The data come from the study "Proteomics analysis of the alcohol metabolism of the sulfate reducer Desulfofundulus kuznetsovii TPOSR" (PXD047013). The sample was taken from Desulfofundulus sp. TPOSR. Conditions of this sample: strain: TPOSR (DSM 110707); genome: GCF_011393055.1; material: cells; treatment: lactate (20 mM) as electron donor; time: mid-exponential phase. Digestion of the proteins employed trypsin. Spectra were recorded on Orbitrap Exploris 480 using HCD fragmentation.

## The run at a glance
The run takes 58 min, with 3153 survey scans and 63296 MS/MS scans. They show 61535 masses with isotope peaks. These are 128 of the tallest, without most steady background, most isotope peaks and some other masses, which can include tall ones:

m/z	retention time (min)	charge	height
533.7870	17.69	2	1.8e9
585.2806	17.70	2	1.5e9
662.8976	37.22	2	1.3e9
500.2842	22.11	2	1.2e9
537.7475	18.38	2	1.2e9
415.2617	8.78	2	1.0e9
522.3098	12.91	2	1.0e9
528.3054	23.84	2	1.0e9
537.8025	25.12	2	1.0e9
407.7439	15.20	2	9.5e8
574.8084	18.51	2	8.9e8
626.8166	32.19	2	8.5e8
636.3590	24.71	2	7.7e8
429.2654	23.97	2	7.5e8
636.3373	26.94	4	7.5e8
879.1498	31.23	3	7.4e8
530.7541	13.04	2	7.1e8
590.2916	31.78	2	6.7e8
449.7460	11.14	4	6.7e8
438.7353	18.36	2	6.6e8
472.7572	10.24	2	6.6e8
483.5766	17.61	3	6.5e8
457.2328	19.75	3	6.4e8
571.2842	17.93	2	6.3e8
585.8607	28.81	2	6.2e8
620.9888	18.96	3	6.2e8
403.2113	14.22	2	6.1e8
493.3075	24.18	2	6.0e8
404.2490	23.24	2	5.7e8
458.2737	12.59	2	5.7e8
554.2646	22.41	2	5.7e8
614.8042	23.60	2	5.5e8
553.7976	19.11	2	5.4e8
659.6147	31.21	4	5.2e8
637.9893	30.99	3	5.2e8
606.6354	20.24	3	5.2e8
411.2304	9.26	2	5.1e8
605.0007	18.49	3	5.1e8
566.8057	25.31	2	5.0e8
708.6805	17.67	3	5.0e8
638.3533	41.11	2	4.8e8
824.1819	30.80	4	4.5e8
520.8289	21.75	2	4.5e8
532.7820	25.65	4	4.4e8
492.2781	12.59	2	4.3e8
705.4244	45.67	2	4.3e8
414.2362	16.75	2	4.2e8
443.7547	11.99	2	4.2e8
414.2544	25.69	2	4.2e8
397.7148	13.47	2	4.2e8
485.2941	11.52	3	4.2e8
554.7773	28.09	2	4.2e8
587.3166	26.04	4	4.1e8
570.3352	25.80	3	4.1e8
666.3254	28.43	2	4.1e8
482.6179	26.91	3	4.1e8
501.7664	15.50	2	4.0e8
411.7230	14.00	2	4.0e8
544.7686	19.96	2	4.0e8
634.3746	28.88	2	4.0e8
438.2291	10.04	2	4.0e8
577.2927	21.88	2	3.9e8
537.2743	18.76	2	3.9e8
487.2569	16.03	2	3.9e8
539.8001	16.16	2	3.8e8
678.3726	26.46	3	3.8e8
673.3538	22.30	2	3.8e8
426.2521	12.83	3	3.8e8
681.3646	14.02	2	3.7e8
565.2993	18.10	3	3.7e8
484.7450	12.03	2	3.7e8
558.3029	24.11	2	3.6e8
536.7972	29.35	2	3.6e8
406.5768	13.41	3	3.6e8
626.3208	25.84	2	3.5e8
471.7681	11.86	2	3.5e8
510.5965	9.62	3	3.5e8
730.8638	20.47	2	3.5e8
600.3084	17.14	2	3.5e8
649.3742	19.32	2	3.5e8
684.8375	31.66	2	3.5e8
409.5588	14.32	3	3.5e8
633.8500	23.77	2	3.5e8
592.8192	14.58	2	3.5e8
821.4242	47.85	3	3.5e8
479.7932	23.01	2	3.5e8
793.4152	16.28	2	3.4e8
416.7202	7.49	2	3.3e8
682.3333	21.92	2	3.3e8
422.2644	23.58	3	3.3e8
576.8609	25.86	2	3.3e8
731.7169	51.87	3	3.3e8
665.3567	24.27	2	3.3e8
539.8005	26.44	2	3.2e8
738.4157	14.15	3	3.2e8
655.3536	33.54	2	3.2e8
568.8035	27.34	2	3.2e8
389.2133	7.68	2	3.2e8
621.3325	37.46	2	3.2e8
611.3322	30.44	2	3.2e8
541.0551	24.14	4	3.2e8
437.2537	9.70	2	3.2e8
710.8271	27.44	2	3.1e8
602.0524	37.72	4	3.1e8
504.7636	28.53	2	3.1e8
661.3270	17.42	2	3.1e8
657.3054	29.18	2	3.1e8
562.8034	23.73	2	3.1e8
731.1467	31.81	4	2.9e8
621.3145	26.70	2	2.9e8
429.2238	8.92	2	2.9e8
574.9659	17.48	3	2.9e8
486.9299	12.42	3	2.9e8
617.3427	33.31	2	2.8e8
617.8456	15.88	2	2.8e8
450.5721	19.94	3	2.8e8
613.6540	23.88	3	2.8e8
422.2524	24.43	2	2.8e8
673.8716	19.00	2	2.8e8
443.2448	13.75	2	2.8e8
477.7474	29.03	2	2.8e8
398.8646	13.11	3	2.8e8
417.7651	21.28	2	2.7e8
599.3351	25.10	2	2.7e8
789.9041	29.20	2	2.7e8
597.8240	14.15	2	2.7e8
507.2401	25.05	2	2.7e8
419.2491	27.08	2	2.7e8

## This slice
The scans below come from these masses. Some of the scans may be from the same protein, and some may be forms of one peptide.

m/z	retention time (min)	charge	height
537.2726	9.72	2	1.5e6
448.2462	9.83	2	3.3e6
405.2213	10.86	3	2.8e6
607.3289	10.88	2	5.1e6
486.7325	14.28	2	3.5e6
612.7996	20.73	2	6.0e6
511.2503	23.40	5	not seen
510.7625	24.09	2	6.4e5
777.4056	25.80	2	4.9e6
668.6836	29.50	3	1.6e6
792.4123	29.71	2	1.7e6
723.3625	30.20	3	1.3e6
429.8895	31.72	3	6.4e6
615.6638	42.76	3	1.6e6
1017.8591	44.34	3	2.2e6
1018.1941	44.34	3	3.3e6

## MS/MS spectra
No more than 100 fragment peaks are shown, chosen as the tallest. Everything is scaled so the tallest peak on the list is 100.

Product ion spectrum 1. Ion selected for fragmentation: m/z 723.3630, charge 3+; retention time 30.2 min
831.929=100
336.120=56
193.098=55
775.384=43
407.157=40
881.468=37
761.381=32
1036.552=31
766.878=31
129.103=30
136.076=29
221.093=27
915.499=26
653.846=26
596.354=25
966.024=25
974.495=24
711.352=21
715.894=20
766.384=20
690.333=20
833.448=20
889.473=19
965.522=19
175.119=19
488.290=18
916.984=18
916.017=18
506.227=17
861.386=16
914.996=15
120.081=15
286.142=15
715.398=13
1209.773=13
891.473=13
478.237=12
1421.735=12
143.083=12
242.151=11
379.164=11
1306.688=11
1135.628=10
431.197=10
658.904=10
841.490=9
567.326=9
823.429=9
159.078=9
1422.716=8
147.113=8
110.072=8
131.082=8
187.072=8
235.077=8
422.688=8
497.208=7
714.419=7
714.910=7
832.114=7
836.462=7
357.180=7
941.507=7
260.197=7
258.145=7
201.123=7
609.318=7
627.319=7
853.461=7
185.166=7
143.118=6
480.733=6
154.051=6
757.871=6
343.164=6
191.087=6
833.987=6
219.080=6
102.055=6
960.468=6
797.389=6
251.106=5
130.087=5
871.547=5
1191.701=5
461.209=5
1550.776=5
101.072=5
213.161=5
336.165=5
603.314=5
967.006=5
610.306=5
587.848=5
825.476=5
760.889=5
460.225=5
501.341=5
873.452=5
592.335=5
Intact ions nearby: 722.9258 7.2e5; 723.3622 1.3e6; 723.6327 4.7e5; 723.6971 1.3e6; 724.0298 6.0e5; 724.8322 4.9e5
Fragment matches: y1 at 175.119; y4 at 488.290; y5 at 603.314; y6 at 690.333; y7 at 761.381; y8 at 889.473; y9 at 1036.552; y10 at 1135.628; y12 at 1306.688; y12(2+) at 653.846; y13(2+) at 711.352; y14(2+) at 775.384; y15(2+) at 831.929; y16(2+) at 881.468; y17(2+) at 916.984; y18(2+) at 974.495; b2 at 221.093; b3 at 336.120; b4 at 407.157; b5 at 506.227; y14-H2O(2+) at 766.384; y14-NH3(2+) at 766.878; y15-NH3(2+) at 823.429; a2 at 193.098; a4 at 379.164; AS-CO internal at 131.082; AS internal at 159.078; VI-CO internal at 185.166; DA internal at 187.072; VI internal at 213.161; IQ internal at 242.151; DAV internal at 286.142; IQD internal at 357.180; imm. Q at 101.072; imm. E at 102.055; imm. F at 120.081; imm. Y at 136.076
Likeliest peptide: GYDAVIQDGNVFKASDAIER
Reliability: 99%
Source protein: DUF4007 domain-containing protein (SAMN02745219_01081, A0A1M6E0V2, Desulfofundulus thermosubterraneus)

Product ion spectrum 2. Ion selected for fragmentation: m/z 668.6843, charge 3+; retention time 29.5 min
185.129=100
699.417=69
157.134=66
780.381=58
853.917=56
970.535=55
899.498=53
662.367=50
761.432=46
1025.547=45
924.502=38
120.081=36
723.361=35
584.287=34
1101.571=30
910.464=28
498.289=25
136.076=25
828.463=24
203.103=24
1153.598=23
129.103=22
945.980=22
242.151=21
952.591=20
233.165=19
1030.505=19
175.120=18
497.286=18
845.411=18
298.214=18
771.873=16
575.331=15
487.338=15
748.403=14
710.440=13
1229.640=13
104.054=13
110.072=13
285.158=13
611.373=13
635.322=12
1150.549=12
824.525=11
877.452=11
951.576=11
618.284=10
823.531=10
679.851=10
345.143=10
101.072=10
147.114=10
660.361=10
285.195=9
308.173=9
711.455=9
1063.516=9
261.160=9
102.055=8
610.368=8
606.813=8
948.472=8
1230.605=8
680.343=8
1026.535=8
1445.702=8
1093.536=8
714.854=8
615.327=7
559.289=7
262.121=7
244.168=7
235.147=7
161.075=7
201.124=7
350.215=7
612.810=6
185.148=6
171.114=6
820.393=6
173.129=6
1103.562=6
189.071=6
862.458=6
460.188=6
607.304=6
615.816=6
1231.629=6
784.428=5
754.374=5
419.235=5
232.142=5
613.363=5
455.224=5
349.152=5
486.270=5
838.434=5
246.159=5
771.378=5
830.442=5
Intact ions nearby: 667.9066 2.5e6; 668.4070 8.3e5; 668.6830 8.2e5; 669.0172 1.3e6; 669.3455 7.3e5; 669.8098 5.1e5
Fragment matches: y1 at 175.120; y2 at 246.159; y4 at 487.338; y4(2+) at 244.168; y6 at 699.417; y6(2+) at 350.215; y7 at 828.463; y8 at 899.498; y9 at 970.535; y10 at 1101.571; y11 at 1229.640; y11(2+) at 615.327; y12(2+) at 679.851; y13 at 1445.702; y13(2+) at 723.361; y14(2+) at 780.381; y15(2+) at 853.917; y16(2+) at 910.464; y17(2+) at 945.980; b2 at 185.129; b3 at 298.214; y11-NH3(2+) at 606.813; y13-NH3(2+) at 714.854; y14-H2O(2+) at 771.378; y14-NH3(2+) at 771.873; y15-NH3(2+) at 845.411; a2 at 157.134; LF-CO internal at 233.165; LF internal at 261.160; FN internal at 262.121; SEQ internal at 345.143; FNS internal at 349.152; EQMA internal at 460.188; imm. Q at 101.072; imm. E at 102.055; imm. M at 104.054; imm. F at 120.081
Likeliest peptide: LALFNSEQMAAEPDKIAR
Reliability: 99%
Source protein: Cyclic nucleotide-binding domain-containing protein (SAMN02745219_00165, A0A1M6AJ54, Desulfofundulus thermosubterraneus)

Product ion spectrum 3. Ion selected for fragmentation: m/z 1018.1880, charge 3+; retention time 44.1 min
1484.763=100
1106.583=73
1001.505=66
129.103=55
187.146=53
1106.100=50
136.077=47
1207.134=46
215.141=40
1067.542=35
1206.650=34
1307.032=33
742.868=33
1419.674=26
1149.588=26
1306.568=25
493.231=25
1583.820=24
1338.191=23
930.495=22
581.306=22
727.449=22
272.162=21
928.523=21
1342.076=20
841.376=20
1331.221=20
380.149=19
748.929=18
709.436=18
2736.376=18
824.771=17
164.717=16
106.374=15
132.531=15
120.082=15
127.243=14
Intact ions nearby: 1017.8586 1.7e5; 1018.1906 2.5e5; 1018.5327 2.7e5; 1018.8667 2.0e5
Fragment matches: y5 at 581.306; y9 at 1001.505; y14 at 1484.763; y14(2+) at 742.868; y15 at 1583.820; y21(2+) at 1106.100; y23(2+) at 1207.134; y25(2+) at 1338.191; b2 at 215.141; b4 at 493.231; b25 at 2736.376; a2 at 187.146; TYD internal at 380.149; imm. F at 120.082; imm. Y at 136.077
Likeliest peptide: LTYDFN[Deamidated]SPGVVFKVPESAVGSYLYTAAR
Reliability: 40%
Alternatives: LTYDFNSPGVVFKVPESAVGSYLYTAAR as its M+1 isotope 10%
Source protein: DUF4007 domain-containing protein (SAMN02745219_01081, A0A1M6E0V2, Desulfofundulus thermosubterraneus), if the peptide is right

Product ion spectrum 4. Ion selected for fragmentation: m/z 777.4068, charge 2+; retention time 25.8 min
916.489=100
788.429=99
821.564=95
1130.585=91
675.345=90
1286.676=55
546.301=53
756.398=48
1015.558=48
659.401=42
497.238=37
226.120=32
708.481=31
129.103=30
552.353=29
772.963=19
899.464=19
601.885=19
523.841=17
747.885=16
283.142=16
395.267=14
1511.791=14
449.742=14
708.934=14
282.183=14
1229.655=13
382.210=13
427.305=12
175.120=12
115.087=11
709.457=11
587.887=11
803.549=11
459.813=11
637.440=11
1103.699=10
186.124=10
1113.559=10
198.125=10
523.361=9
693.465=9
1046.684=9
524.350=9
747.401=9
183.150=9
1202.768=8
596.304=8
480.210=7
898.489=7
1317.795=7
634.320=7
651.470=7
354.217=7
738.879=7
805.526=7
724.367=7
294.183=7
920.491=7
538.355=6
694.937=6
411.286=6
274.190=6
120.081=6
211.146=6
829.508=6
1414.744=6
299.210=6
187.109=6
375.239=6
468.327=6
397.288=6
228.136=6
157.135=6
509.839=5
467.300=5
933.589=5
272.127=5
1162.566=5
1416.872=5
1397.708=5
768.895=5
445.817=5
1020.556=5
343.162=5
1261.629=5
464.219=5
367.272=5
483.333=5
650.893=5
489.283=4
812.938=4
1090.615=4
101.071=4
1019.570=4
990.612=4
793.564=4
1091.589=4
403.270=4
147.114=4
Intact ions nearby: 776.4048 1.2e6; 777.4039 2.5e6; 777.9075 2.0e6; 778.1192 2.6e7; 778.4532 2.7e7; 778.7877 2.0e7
Fragment matches: y1 at 147.114; y2 at 294.183; y8 at 920.491; y9 at 1019.570; y10 at 1090.615; b2 at 186.124; b4 at 464.219; b6 at 634.320; b7 at 747.401; y1-H2O at 129.103; prec-NH3(2+) at 768.895; imm. Q at 101.071; imm. F at 120.081
Likeliest peptide: KGYDAVIQDGNVFK
Reliability: 90%
Source protein: DUF4007 domain-containing protein (SAMN02745219_01081, A0A1M6E0V2, Desulfofundulus thermosubterraneus)
Probable second peptide in the scan: IGKKPIALPQGVDVQIEGNTVR (3+, m/z 778.12): y1 at 175.120; y2 at 274.190; b3 at 299.210; y3 at 375.239; b4 at 427.305; y4 at 489.283; y5 at 546.301; b6 at 637.440; y6 at 675.345; b7 at 708.481; y7 at 788.429; b8 at 821.564; y8 at 916.489; y9 at 1015.558; b10 at 1046.684; b11 at 1103.699; y10 at 1130.585; b12 at 1202.768; y11 at 1229.655; y12 at 1286.676; b13 at 1317.795; y13 at 1414.744; b14 at 1416.872; y14 at 1511.791

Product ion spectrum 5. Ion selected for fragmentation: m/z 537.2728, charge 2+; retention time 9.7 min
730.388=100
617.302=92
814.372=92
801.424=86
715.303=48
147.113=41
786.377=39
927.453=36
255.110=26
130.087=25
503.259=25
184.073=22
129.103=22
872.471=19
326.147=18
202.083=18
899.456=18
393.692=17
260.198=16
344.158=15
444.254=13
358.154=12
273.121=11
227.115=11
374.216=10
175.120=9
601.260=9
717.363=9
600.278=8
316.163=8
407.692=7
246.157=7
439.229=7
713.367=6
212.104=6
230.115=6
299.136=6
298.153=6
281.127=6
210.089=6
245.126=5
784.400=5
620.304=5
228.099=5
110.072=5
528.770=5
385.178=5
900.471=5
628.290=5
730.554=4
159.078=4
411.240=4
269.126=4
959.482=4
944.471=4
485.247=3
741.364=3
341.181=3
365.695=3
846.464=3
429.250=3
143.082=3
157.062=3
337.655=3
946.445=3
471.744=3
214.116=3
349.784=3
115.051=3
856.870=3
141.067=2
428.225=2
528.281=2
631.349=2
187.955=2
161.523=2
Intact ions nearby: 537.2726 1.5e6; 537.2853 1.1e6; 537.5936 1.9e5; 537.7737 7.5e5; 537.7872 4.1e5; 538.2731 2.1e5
Fragment matches: y1 at 175.120; y2 at 246.157; y3 at 374.216; y4 at 503.259; y5 at 617.302; y6 at 730.388; y6(2+) at 365.695; y7 at 801.424; b2 at 115.051; b3 at 202.083; b4 at 273.121; b5 at 344.158; y4-H2O at 485.247; y5-NH3 at 600.278; y6-NH3 at 713.367; y7-NH3 at 784.400; y8-NH3(2+) at 428.225; b3-H2O at 184.073; b4-H2O at 255.110; b5-H2O at 326.147; b6-H2O at 439.229; a4 at 245.126; a5 at 316.163; SA-H2O internal at 141.067; AA internal at 143.082; SA internal at 159.078; SAA-H2O internal at 212.104; SAA internal at 230.115
Likeliest peptide: GGSAALNEQAR
Reliability: 99%
Source protein: Cyclic nucleotide-binding domain-containing protein (SAMN02745219_00165, A0A1M6AJ54, Desulfofundulus thermosubterraneus)

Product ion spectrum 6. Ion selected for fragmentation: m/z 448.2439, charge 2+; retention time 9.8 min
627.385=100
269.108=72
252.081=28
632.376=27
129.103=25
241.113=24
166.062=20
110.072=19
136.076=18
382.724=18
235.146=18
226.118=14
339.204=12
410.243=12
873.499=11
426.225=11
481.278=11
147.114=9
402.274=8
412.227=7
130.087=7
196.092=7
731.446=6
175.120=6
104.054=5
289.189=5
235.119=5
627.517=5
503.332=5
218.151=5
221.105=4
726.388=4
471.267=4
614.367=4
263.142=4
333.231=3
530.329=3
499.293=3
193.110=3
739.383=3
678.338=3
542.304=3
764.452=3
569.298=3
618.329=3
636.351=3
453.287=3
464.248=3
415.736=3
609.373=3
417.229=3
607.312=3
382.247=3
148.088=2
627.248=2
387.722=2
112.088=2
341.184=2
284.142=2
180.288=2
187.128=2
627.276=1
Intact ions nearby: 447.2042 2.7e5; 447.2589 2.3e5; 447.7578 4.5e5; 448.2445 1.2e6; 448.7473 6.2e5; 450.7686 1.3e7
Fragment matches: y1 at 147.114; y2 at 218.151; y3 at 289.189; y4 at 402.274; y5 at 530.329; y6 at 627.385; y7 at 764.452; y7(2+) at 382.724; b2 at 269.108; b5 at 607.312; b6 at 678.338; y1-H2O at 129.103; y1-NH3 at 130.087; a2 at 241.113; PQ internal at 226.118; HP internal at 235.119; PQL internal at 339.204; PQLA internal at 410.243; PQLAA internal at 481.278; imm. M at 104.054; imm. H at 110.072
Likeliest peptide: MHPQLAAK
Reliability: 90%
Source protein: Cyclic nucleotide-binding domain-containing protein (SAMN02745219_00165, A0A1M6AJ54, Desulfofundulus thermosubterraneus)

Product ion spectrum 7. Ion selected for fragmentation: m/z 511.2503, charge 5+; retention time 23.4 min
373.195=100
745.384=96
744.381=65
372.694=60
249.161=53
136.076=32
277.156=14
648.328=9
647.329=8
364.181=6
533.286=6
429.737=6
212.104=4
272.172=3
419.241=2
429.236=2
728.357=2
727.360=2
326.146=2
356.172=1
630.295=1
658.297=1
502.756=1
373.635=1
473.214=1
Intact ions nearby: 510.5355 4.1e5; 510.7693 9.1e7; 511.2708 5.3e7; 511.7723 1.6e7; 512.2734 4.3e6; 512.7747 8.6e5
Fragment matches: no ion series assigned
Likeliest peptide: no peptide assigned

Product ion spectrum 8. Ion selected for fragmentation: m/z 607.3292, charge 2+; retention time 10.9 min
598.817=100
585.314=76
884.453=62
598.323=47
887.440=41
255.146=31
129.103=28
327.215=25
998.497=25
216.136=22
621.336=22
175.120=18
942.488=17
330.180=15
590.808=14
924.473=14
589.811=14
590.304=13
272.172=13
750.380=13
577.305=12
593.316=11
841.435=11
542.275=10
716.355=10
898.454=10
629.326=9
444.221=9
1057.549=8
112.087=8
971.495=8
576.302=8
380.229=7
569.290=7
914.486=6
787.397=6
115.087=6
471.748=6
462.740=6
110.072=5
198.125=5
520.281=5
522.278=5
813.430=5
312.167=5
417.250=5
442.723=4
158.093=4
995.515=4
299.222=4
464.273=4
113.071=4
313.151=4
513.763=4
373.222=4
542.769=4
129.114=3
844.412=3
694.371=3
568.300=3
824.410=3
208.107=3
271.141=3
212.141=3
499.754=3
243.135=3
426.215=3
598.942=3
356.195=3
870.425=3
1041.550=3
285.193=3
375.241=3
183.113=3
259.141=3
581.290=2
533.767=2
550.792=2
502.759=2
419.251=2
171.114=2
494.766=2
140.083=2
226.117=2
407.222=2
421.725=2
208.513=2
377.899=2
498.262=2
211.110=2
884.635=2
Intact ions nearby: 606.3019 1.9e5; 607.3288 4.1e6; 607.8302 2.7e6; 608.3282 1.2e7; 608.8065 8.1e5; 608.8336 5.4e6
Fragment matches: y1 at 175.120; y2 at 272.172; y3 at 373.222; y4 at 520.281; y5 at 621.336; y6 at 750.380; y7 at 887.440; y7(2+) at 444.221; y8(2+) at 522.278; y9(2+) at 550.792; b2 at 171.114; b3 at 327.215; b4 at 464.273; b5 at 593.316; b6 at 694.371; b7 at 841.435; b8 at 942.488; b8(2+) at 471.748; y1-NH3 at 158.093; y2-NH3 at 255.146; y3-NH3 at 356.195; y7-NH3 at 870.425; y8-NH3(2+) at 513.763; y9-NH3(2+) at 542.275; b7-NH3 at 824.410; b8-H2O at 924.473; b8-H2O(2+) at 462.740; a3 at 299.222; a8 at 914.486; prec-H2O(2+) at 598.323; prec-NH3(2+) at 598.817; imm. H at 110.072; imm. R-NH3 at 112.087; imm. R at 129.114
Likeliest peptide: LGRHETFTPR
Reliability: 99%
Source protein: DUF4007 domain-containing protein (SAMN02745219_01081, A0A1M6E0V2, Desulfofundulus thermosubterraneus)

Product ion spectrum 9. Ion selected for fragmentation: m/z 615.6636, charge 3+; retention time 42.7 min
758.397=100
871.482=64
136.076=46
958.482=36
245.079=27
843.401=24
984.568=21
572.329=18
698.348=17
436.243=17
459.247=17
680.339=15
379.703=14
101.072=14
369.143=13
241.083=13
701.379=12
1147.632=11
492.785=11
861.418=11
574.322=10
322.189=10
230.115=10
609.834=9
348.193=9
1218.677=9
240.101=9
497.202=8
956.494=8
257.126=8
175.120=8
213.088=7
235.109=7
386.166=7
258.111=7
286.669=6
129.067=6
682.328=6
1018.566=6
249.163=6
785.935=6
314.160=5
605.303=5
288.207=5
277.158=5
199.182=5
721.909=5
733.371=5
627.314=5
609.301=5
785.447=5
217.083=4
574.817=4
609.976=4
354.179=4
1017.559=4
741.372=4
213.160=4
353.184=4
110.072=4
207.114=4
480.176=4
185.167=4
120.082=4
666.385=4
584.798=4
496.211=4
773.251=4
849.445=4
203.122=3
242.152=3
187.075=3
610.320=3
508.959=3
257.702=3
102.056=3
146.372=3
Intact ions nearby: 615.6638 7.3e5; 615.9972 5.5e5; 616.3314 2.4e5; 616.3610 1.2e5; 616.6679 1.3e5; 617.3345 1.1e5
Fragment matches: y1 at 175.120; y2 at 322.189; y3 at 459.247; y4 at 572.329; y4(2+) at 286.669; y5 at 701.379; y6 at 758.397; y6(2+) at 379.703; y7 at 871.482; y7(2+) at 436.243; y8 at 984.568; y8(2+) at 492.785; y9 at 1147.632; y9(2+) at 574.322; y10 at 1218.677; y10(2+) at 609.834; y11(2+) at 666.385; b2 at 258.111; b3 at 386.166; b5 at 627.314; b6 at 698.348; b7 at 861.418; y6-NH3 at 741.372; y13-NH3(2+) at 785.935; b2-H2O at 240.101; b2-NH3 at 241.083; b3-NH3 at 369.143; b4-H2O at 496.211; b4-NH3 at 497.202; b5-H2O at 609.301; b6-H2O at 680.339; b7-H2O at 843.401; b8-H2O at 956.494; a1 at 101.072; a2 at 230.115; prec-NH3(3+) at 609.976; AY-CO internal at 207.114; AY internal at 235.109; QL internal at 242.152; YL-CO internal at 249.163; QQ internal at 257.126; YL internal at 277.158; LAY internal at 348.193; imm. E at 102.056; imm. H at 110.072; imm. F at 120.082; imm. Y at 136.076
Likeliest peptide: QEQQLAYLIGELHFR
Reliability: 99%
Source protein: Cyclic nucleotide-binding domain-containing protein (SAMN02745219_00165, A0A1M6AJ54, Desulfofundulus thermosubterraneus)

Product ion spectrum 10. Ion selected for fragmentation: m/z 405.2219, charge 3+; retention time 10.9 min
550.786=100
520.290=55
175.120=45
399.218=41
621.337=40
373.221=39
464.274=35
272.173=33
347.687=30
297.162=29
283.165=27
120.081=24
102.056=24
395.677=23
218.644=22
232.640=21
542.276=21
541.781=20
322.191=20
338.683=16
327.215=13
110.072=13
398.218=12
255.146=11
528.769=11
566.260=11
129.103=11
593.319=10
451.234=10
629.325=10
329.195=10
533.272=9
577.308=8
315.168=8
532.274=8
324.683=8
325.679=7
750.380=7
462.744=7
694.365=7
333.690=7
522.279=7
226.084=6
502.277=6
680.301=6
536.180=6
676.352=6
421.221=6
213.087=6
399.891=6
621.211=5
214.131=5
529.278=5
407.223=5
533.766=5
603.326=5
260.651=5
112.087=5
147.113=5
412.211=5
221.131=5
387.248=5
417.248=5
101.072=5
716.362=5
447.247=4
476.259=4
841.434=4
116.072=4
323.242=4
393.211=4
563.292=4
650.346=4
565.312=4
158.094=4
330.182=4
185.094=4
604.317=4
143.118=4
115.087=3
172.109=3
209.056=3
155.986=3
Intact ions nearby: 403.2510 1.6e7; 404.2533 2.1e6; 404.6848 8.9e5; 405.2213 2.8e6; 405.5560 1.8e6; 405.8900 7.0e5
The same neutral mass as scan 8, at another charge and at about the same time. The peaks in common include scan 8's y1, y2, y3, y4, y5, y6, y8(2+) and y9(2+).
Fragment matches: y1 at 175.120; y2 at 272.173; y3 at 373.221; y4 at 520.290; y4(2+) at 260.651; y5 at 621.337; y6 at 750.380; y8(2+) at 522.279; y9(2+) at 550.786; b3 at 327.215; b4 at 464.274; b4(2+) at 232.640; b5 at 593.319; b5(2+) at 297.162; b6 at 694.365; b6(2+) at 347.687; b7 at 841.434; b7(2+) at 421.221; y1-NH3 at 158.094; y2-NH3 at 255.146; y4-H2O at 502.277; y5-H2O at 603.326; y5-NH3 at 604.317; y9-H2O(2+) at 541.781; y9-NH3(2+) at 542.276; b4-NH3 at 447.247; b6-H2O at 676.352; b6-H2O(2+) at 338.683; b7-H2O(2+) at 412.211; b8-H2O(2+) at 462.744; a2 at 143.118; prec-H2O(3+) at 399.218; GR internal at 214.131; imm. E at 102.056; imm. H at 110.072; imm. R-NH3 at 112.087; imm. F at 120.081
Likeliest peptide: LGRHETFTPR
Reliability: 99%
Source protein: DUF4007 domain-containing protein (SAMN02745219_01081, A0A1M6E0V2, Desulfofundulus thermosubterraneus)

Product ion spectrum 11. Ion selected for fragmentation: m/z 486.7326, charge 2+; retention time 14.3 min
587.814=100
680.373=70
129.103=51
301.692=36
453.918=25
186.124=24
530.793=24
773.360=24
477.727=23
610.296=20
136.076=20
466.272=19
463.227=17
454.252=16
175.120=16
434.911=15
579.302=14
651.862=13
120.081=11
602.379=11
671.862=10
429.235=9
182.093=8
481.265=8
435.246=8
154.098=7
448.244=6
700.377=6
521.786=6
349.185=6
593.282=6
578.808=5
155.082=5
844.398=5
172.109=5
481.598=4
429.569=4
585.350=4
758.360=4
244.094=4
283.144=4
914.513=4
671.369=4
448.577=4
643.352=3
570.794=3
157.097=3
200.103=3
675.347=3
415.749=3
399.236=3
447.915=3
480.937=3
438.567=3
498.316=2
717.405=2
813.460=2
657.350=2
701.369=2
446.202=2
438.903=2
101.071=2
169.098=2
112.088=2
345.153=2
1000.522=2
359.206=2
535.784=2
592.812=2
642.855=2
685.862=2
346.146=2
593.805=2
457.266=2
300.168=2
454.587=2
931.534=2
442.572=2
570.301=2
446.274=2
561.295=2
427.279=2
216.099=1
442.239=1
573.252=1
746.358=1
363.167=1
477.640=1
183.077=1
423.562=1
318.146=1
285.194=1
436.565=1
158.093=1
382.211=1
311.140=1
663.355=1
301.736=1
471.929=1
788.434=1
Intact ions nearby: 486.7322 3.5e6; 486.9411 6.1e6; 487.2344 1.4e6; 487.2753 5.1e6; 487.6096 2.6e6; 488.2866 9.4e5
Fragment matches: y1 at 175.120; y3 at 349.185; y4 at 463.227; y5 at 610.296; y6 at 773.360; y7 at 844.398; b2 at 200.103; b3 at 363.167; y1-NH3 at 158.093; y4-NH3 at 446.202; b2-H2O at 182.093; b2-NH3 at 183.077; b3-H2O at 345.153; a1 at 101.071; a2 at 172.109; prec-H2O(2+) at 477.727; imm. R-NH3 at 112.088; imm. F at 120.081; imm. Y at 136.076
Likeliest peptide: QAYFNSSR
Reliability: 99%
Source protein: Cyclic nucleotide-binding domain-containing protein (SAMN02745219_00165, A0A1M6AJ54, Desulfofundulus thermosubterraneus)
Probable second peptide in the scan: VGKNETLDSALRR (3+, m/z 486.94): b2 at 157.097; b3 at 285.194; b4 at 399.236; y5 at 602.379; y6 at 717.405; y8 at 931.534

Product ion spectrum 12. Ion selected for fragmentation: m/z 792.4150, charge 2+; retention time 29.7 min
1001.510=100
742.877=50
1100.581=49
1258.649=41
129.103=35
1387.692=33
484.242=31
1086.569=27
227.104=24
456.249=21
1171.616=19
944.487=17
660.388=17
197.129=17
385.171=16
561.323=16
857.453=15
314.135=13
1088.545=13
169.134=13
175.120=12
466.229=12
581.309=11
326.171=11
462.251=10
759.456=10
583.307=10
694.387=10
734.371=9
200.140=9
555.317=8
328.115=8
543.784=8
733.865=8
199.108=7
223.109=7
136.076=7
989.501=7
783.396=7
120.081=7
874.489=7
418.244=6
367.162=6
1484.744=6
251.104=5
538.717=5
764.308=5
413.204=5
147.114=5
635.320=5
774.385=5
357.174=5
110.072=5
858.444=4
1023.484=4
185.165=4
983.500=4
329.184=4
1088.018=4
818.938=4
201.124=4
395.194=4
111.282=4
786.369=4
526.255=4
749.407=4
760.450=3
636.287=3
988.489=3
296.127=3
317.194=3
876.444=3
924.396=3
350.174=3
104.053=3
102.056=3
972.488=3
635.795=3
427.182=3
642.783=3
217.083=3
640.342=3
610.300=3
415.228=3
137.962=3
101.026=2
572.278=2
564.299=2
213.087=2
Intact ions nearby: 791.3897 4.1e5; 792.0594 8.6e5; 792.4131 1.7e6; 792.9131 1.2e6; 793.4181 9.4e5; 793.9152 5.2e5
Fragment matches: y1 at 175.120; y3 at 317.194; y4 at 418.244; y5 at 581.309; y6 at 694.387; y7 at 857.453; y8 at 944.487; y9 at 1001.510; y10 at 1100.581; y11 at 1171.616; y12 at 1258.649; y13 at 1387.692; y14 at 1484.744; y14(2+) at 742.877; b2 at 197.129; b3 at 326.171; b4 at 413.204; b5 at 484.242; b6 at 583.307; y9-H2O at 983.500; y14-H2O(2+) at 733.865; y14-NH3(2+) at 734.371; b4-H2O at 395.194; b5-H2O at 466.229; a2 at 169.134; a5 at 456.249; a6 at 555.317; prec-H2O(2+) at 783.396; PE-CO internal at 199.108; ES internal at 217.083; SY-CO internal at 223.109; PE internal at 227.104; SY internal at 251.104; PES-H2O internal at 296.127; PES internal at 314.135; PESA internal at 385.171; imm. E at 102.056; imm. Y at 136.076
Likeliest peptide: VPESAVGSYLYTAAR
Reliability: 90%
Source protein: DUF4007 domain-containing protein (SAMN02745219_01081, A0A1M6E0V2, Desulfofundulus thermosubterraneus)

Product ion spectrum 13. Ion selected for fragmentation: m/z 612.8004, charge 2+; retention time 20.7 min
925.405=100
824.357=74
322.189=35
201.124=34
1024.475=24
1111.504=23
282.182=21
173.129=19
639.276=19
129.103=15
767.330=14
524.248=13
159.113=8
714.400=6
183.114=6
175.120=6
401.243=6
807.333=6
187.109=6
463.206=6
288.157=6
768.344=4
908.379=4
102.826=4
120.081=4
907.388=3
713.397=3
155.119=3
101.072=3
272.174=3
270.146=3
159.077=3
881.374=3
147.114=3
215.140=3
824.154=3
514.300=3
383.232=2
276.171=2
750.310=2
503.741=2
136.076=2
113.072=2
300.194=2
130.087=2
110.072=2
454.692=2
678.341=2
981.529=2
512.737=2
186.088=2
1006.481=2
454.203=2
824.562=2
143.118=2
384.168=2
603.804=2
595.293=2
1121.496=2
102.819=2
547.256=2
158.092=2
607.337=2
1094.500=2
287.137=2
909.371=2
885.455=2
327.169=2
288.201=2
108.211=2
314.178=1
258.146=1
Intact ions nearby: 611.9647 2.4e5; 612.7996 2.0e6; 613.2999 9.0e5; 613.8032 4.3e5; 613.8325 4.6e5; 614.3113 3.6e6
Fragment matches: y1 at 175.120; y2 at 322.189; y4 at 524.248; y5 at 639.276; y6 at 767.330; y6(2+) at 384.168; y7 at 824.357; y8 at 925.405; y8(2+) at 463.206; y9 at 1024.475; y9(2+) at 512.737; y10 at 1111.504; b2 at 201.124; b3 at 300.194; b4 at 401.243; y1-NH3 at 158.092; y6-NH3 at 750.310; y7-NH3 at 807.333; y8-H2O at 907.388; y8-NH3 at 908.379; y8-H2O(2+) at 454.203; y8-NH3(2+) at 454.692; y9-H2O(2+) at 503.741; y10-H2O(2+) at 547.256; b2-H2O at 183.114; b3-H2O at 282.182; b4-H2O at 383.232; a2 at 173.129; TG internal at 159.077; SV-CO internal at 159.113; GQ internal at 186.088; SV internal at 187.109; VTG internal at 258.146; SVT-H2O internal at 270.146; TGQ internal at 287.137; SVT internal at 288.157; imm. Q at 101.072; imm. F at 120.081
Likeliest peptide: LSVTGQDSDFR
Reliability: 99%
Source protein: Cyclic nucleotide-binding domain-containing protein (SAMN02745219_00165, A0A1M6AJ54, Desulfofundulus thermosubterraneus)

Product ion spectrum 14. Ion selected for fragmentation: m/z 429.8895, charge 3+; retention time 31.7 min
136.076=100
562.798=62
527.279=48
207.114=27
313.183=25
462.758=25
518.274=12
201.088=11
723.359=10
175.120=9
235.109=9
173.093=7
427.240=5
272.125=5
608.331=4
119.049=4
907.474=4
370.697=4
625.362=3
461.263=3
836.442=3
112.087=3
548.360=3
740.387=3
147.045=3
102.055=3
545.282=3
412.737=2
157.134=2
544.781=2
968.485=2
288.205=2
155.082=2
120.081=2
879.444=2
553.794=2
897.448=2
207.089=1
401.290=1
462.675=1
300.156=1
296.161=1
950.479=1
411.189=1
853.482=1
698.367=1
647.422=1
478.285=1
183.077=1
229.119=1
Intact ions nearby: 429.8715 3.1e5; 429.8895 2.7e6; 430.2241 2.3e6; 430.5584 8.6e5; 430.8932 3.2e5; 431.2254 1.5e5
Fragment matches: y1 at 175.120; y3 at 478.285; y4 at 625.362; y4(2+) at 313.183; y5 at 740.387; y5(2+) at 370.697; y6(2+) at 427.240; y7(2+) at 462.758; y8(2+) at 527.279; y9(2+) at 562.798; b2 at 235.109; y3-NH3 at 461.263; y4-NH3 at 608.331; y5-NH3 at 723.359; y6-NH3 at 836.442; y7-NH3 at 907.474; y8-H2O(2+) at 518.274; y9-H2O(2+) at 553.794; a2 at 207.114; AE-CO internal at 173.093; AE-H2O internal at 183.077; AE internal at 201.088; LD internal at 229.119; AEA internal at 272.125; ALD internal at 300.156; imm. E at 102.055; imm. R-NH3 at 112.087; imm. F at 120.081; imm. Y at 136.076
Likeliest peptide: YAEALDFFRR
Reliability: 99%
Source protein: Cyclic nucleotide-binding domain-containing protein (SAMN02745219_00165, A0A1M6AJ54, Desulfofundulus thermosubterraneus)

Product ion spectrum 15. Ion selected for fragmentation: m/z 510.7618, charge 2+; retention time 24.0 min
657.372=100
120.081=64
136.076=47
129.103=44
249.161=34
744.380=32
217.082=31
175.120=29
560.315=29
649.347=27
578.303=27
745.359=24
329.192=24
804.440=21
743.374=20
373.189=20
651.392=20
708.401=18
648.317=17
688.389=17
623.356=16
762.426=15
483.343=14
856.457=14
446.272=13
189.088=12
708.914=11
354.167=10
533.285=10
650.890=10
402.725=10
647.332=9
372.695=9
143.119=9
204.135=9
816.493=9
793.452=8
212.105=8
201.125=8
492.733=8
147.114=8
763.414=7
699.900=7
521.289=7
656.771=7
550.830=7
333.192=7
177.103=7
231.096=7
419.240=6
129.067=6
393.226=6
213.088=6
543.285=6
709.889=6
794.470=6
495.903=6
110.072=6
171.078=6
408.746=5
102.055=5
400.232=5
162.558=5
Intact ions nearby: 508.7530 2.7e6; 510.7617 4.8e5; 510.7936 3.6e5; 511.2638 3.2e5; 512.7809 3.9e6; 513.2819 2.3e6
Fragment matches: y1 at 175.120; y3 at 333.192; y4 at 446.272; y5 at 560.315; y6 at 657.372; y6(2+) at 329.192; y7 at 804.440; y7(2+) at 402.725; b2 at 217.082; y5-NH3 at 543.285; a2 at 189.088; imm. F at 120.081
Likeliest peptide: TDFPNLSAR
Reliability: 99%
Source protein: Cyclic nucleotide-binding domain-containing protein (SAMN02745219_00165, A0A1M6AJ54, Desulfofundulus thermosubterraneus)

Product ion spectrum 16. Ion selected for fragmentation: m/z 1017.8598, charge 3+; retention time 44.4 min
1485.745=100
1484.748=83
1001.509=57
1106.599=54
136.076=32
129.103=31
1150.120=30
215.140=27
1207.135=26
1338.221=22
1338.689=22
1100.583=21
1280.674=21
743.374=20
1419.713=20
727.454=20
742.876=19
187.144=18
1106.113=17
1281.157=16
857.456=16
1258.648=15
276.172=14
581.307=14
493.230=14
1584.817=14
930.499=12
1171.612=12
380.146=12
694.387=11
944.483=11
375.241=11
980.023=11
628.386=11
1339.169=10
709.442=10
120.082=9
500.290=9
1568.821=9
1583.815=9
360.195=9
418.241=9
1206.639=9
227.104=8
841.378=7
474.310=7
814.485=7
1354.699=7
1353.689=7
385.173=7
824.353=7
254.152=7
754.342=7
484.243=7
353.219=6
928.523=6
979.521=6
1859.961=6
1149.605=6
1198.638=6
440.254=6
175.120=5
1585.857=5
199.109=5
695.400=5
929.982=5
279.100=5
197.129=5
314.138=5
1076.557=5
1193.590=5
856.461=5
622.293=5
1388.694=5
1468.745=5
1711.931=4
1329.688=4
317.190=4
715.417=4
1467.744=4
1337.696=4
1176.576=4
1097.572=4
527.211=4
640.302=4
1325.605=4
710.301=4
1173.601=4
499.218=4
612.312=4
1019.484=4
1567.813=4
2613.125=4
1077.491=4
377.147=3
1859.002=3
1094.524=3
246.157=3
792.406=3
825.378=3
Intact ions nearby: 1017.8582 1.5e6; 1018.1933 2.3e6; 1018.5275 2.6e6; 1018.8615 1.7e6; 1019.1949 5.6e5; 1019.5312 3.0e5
Against scan 12, this peptide measures about 1467.74 Da heavier. Shared peaks include that scan's y7, y8, y9, y10, y11, y12, y14 and y14(2+).
Fragment matches: y1 at 175.120; y2 at 246.157; y3 at 317.190; y4 at 418.241; y5 at 581.307; y6 at 694.387; y7 at 857.456; y8 at 944.483; y9 at 1001.509; y10 at 1100.583; y11 at 1171.612; y12 at 1258.648; y14 at 1484.748; y14(2+) at 742.876; y15 at 1583.815; y15(2+) at 792.406; y16 at 1711.931; y16(2+) at 856.461; y17 at 1859.002; y17(2+) at 929.982; y18(2+) at 979.521; y21(2+) at 1106.113; y22(2+) at 1149.605; y23(2+) at 1206.639; y25(2+) at 1337.696; b2 at 215.140; b4 at 493.230; b5 at 640.302; b6 at 754.342; b7 at 841.378; b10 at 1094.524; b11 at 1193.590; b13 at 1468.745; b14 at 1567.813; y21-NH3(2+) at 1097.572; b2-H2O at 197.129; b3-H2O at 360.195; b5-H2O at 622.293; b7-NH3 at 824.353; b10-NH3 at 1077.491; b11-NH3 at 1176.576; a2 at 187.144; PE-CO internal at 199.109; PE internal at 227.104; PGV internal at 254.152; FK internal at 276.172; YD internal at 279.100; PES internal at 314.138; PGVV internal at 353.219; VFK internal at 375.241; DFN internal at 377.147; TYD internal at 380.146; PESA internal at 385.173; VVFK internal at 474.310; PESAV internal at 484.243; PGVVF internal at 500.290; PGVVFK internal at 628.386; imm. F at 120.082; imm. Y at 136.076; y14(2+)+i at 743.374; y18(2+)+i at 980.023; y14+i at 1485.745; y15+i at 1584.817
Likeliest peptide: LTYDFNSPGVVFKVPESAVGSYLYTAAR
Reliability: 99%
Source protein: DUF4007 domain-containing protein (SAMN02745219_01081, A0A1M6E0V2, Desulfofundulus thermosubterraneus)

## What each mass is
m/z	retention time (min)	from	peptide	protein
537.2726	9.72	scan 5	GGSAALNEQAR	Cyclic nucleotide-binding domain-containing protein (A0A1M6AJ54)
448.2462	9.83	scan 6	MHPQLAAK	Cyclic nucleotide-binding domain-containing protein (A0A1M6AJ54)
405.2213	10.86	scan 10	LGRHETFTPR	DUF4007 domain-containing protein (A0A1M6E0V2)
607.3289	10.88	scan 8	LGRHETFTPR	DUF4007 domain-containing protein (A0A1M6E0V2)
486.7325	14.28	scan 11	QAYFNSSR	Cyclic nucleotide-binding domain-containing protein (A0A1M6AJ54)
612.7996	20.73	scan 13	LSVTGQDSDFR	Cyclic nucleotide-binding domain-containing protein (A0A1M6AJ54)
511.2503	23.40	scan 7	not assigned	-
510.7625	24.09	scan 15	TDFPNLSAR	Cyclic nucleotide-binding domain-containing protein (A0A1M6AJ54)
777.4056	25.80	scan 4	KGYDAVIQDGNVFK	DUF4007 domain-containing protein (A0A1M6E0V2)
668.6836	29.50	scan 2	LALFNSEQMAAEPDKIAR	Cyclic nucleotide-binding domain-containing protein (A0A1M6AJ54)
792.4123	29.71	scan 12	VPESAVGSYLYTAAR	DUF4007 domain-containing protein (A0A1M6E0V2)
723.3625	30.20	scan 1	GYDAVIQDGNVFKASDAIER	DUF4007 domain-containing protein (A0A1M6E0V2)
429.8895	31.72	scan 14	YAEALDFFRR	Cyclic nucleotide-binding domain-containing protein (A0A1M6AJ54)
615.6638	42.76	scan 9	QEQQLAYLIGELHFR	Cyclic nucleotide-binding domain-containing protein (A0A1M6AJ54)
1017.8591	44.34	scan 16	LTYDFNSPGVVFKVPESAVGSYLYTAAR	DUF4007 domain-containing protein (A0A1M6E0V2)
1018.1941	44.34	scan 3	LTYDFN[Deamidated]SPGVVFKVPESAVGSYLYTAAR (only a guess)	DUF4007 domain-containing protein (A0A1M6E0V2), if the peptide is right

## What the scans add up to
- Scans 1, 4, 8, 10, 12 and 16: 5 peptides of DUF4007 domain-containing protein (SAMN02745219_01081, A0A1M6E0V2, Desulfofundulus thermosubterraneus). These scans cover residues 17-26, 32-52 and 242-269 of its 309 residues. Scan 3 may belong here too.
- Scans 2, 5, 6, 9, 11, 13, 14 and 15: 8 peptides of Cyclic nucleotide-binding domain-containing protein (SAMN02745219_00165, A0A1M6AJ54, Desulfofundulus thermosubterraneus). These scans cover residues 96-103, 152-162, 188-196, 231-248, 279-286, 292-306, 310-319 and 325-335 of its 363 residues.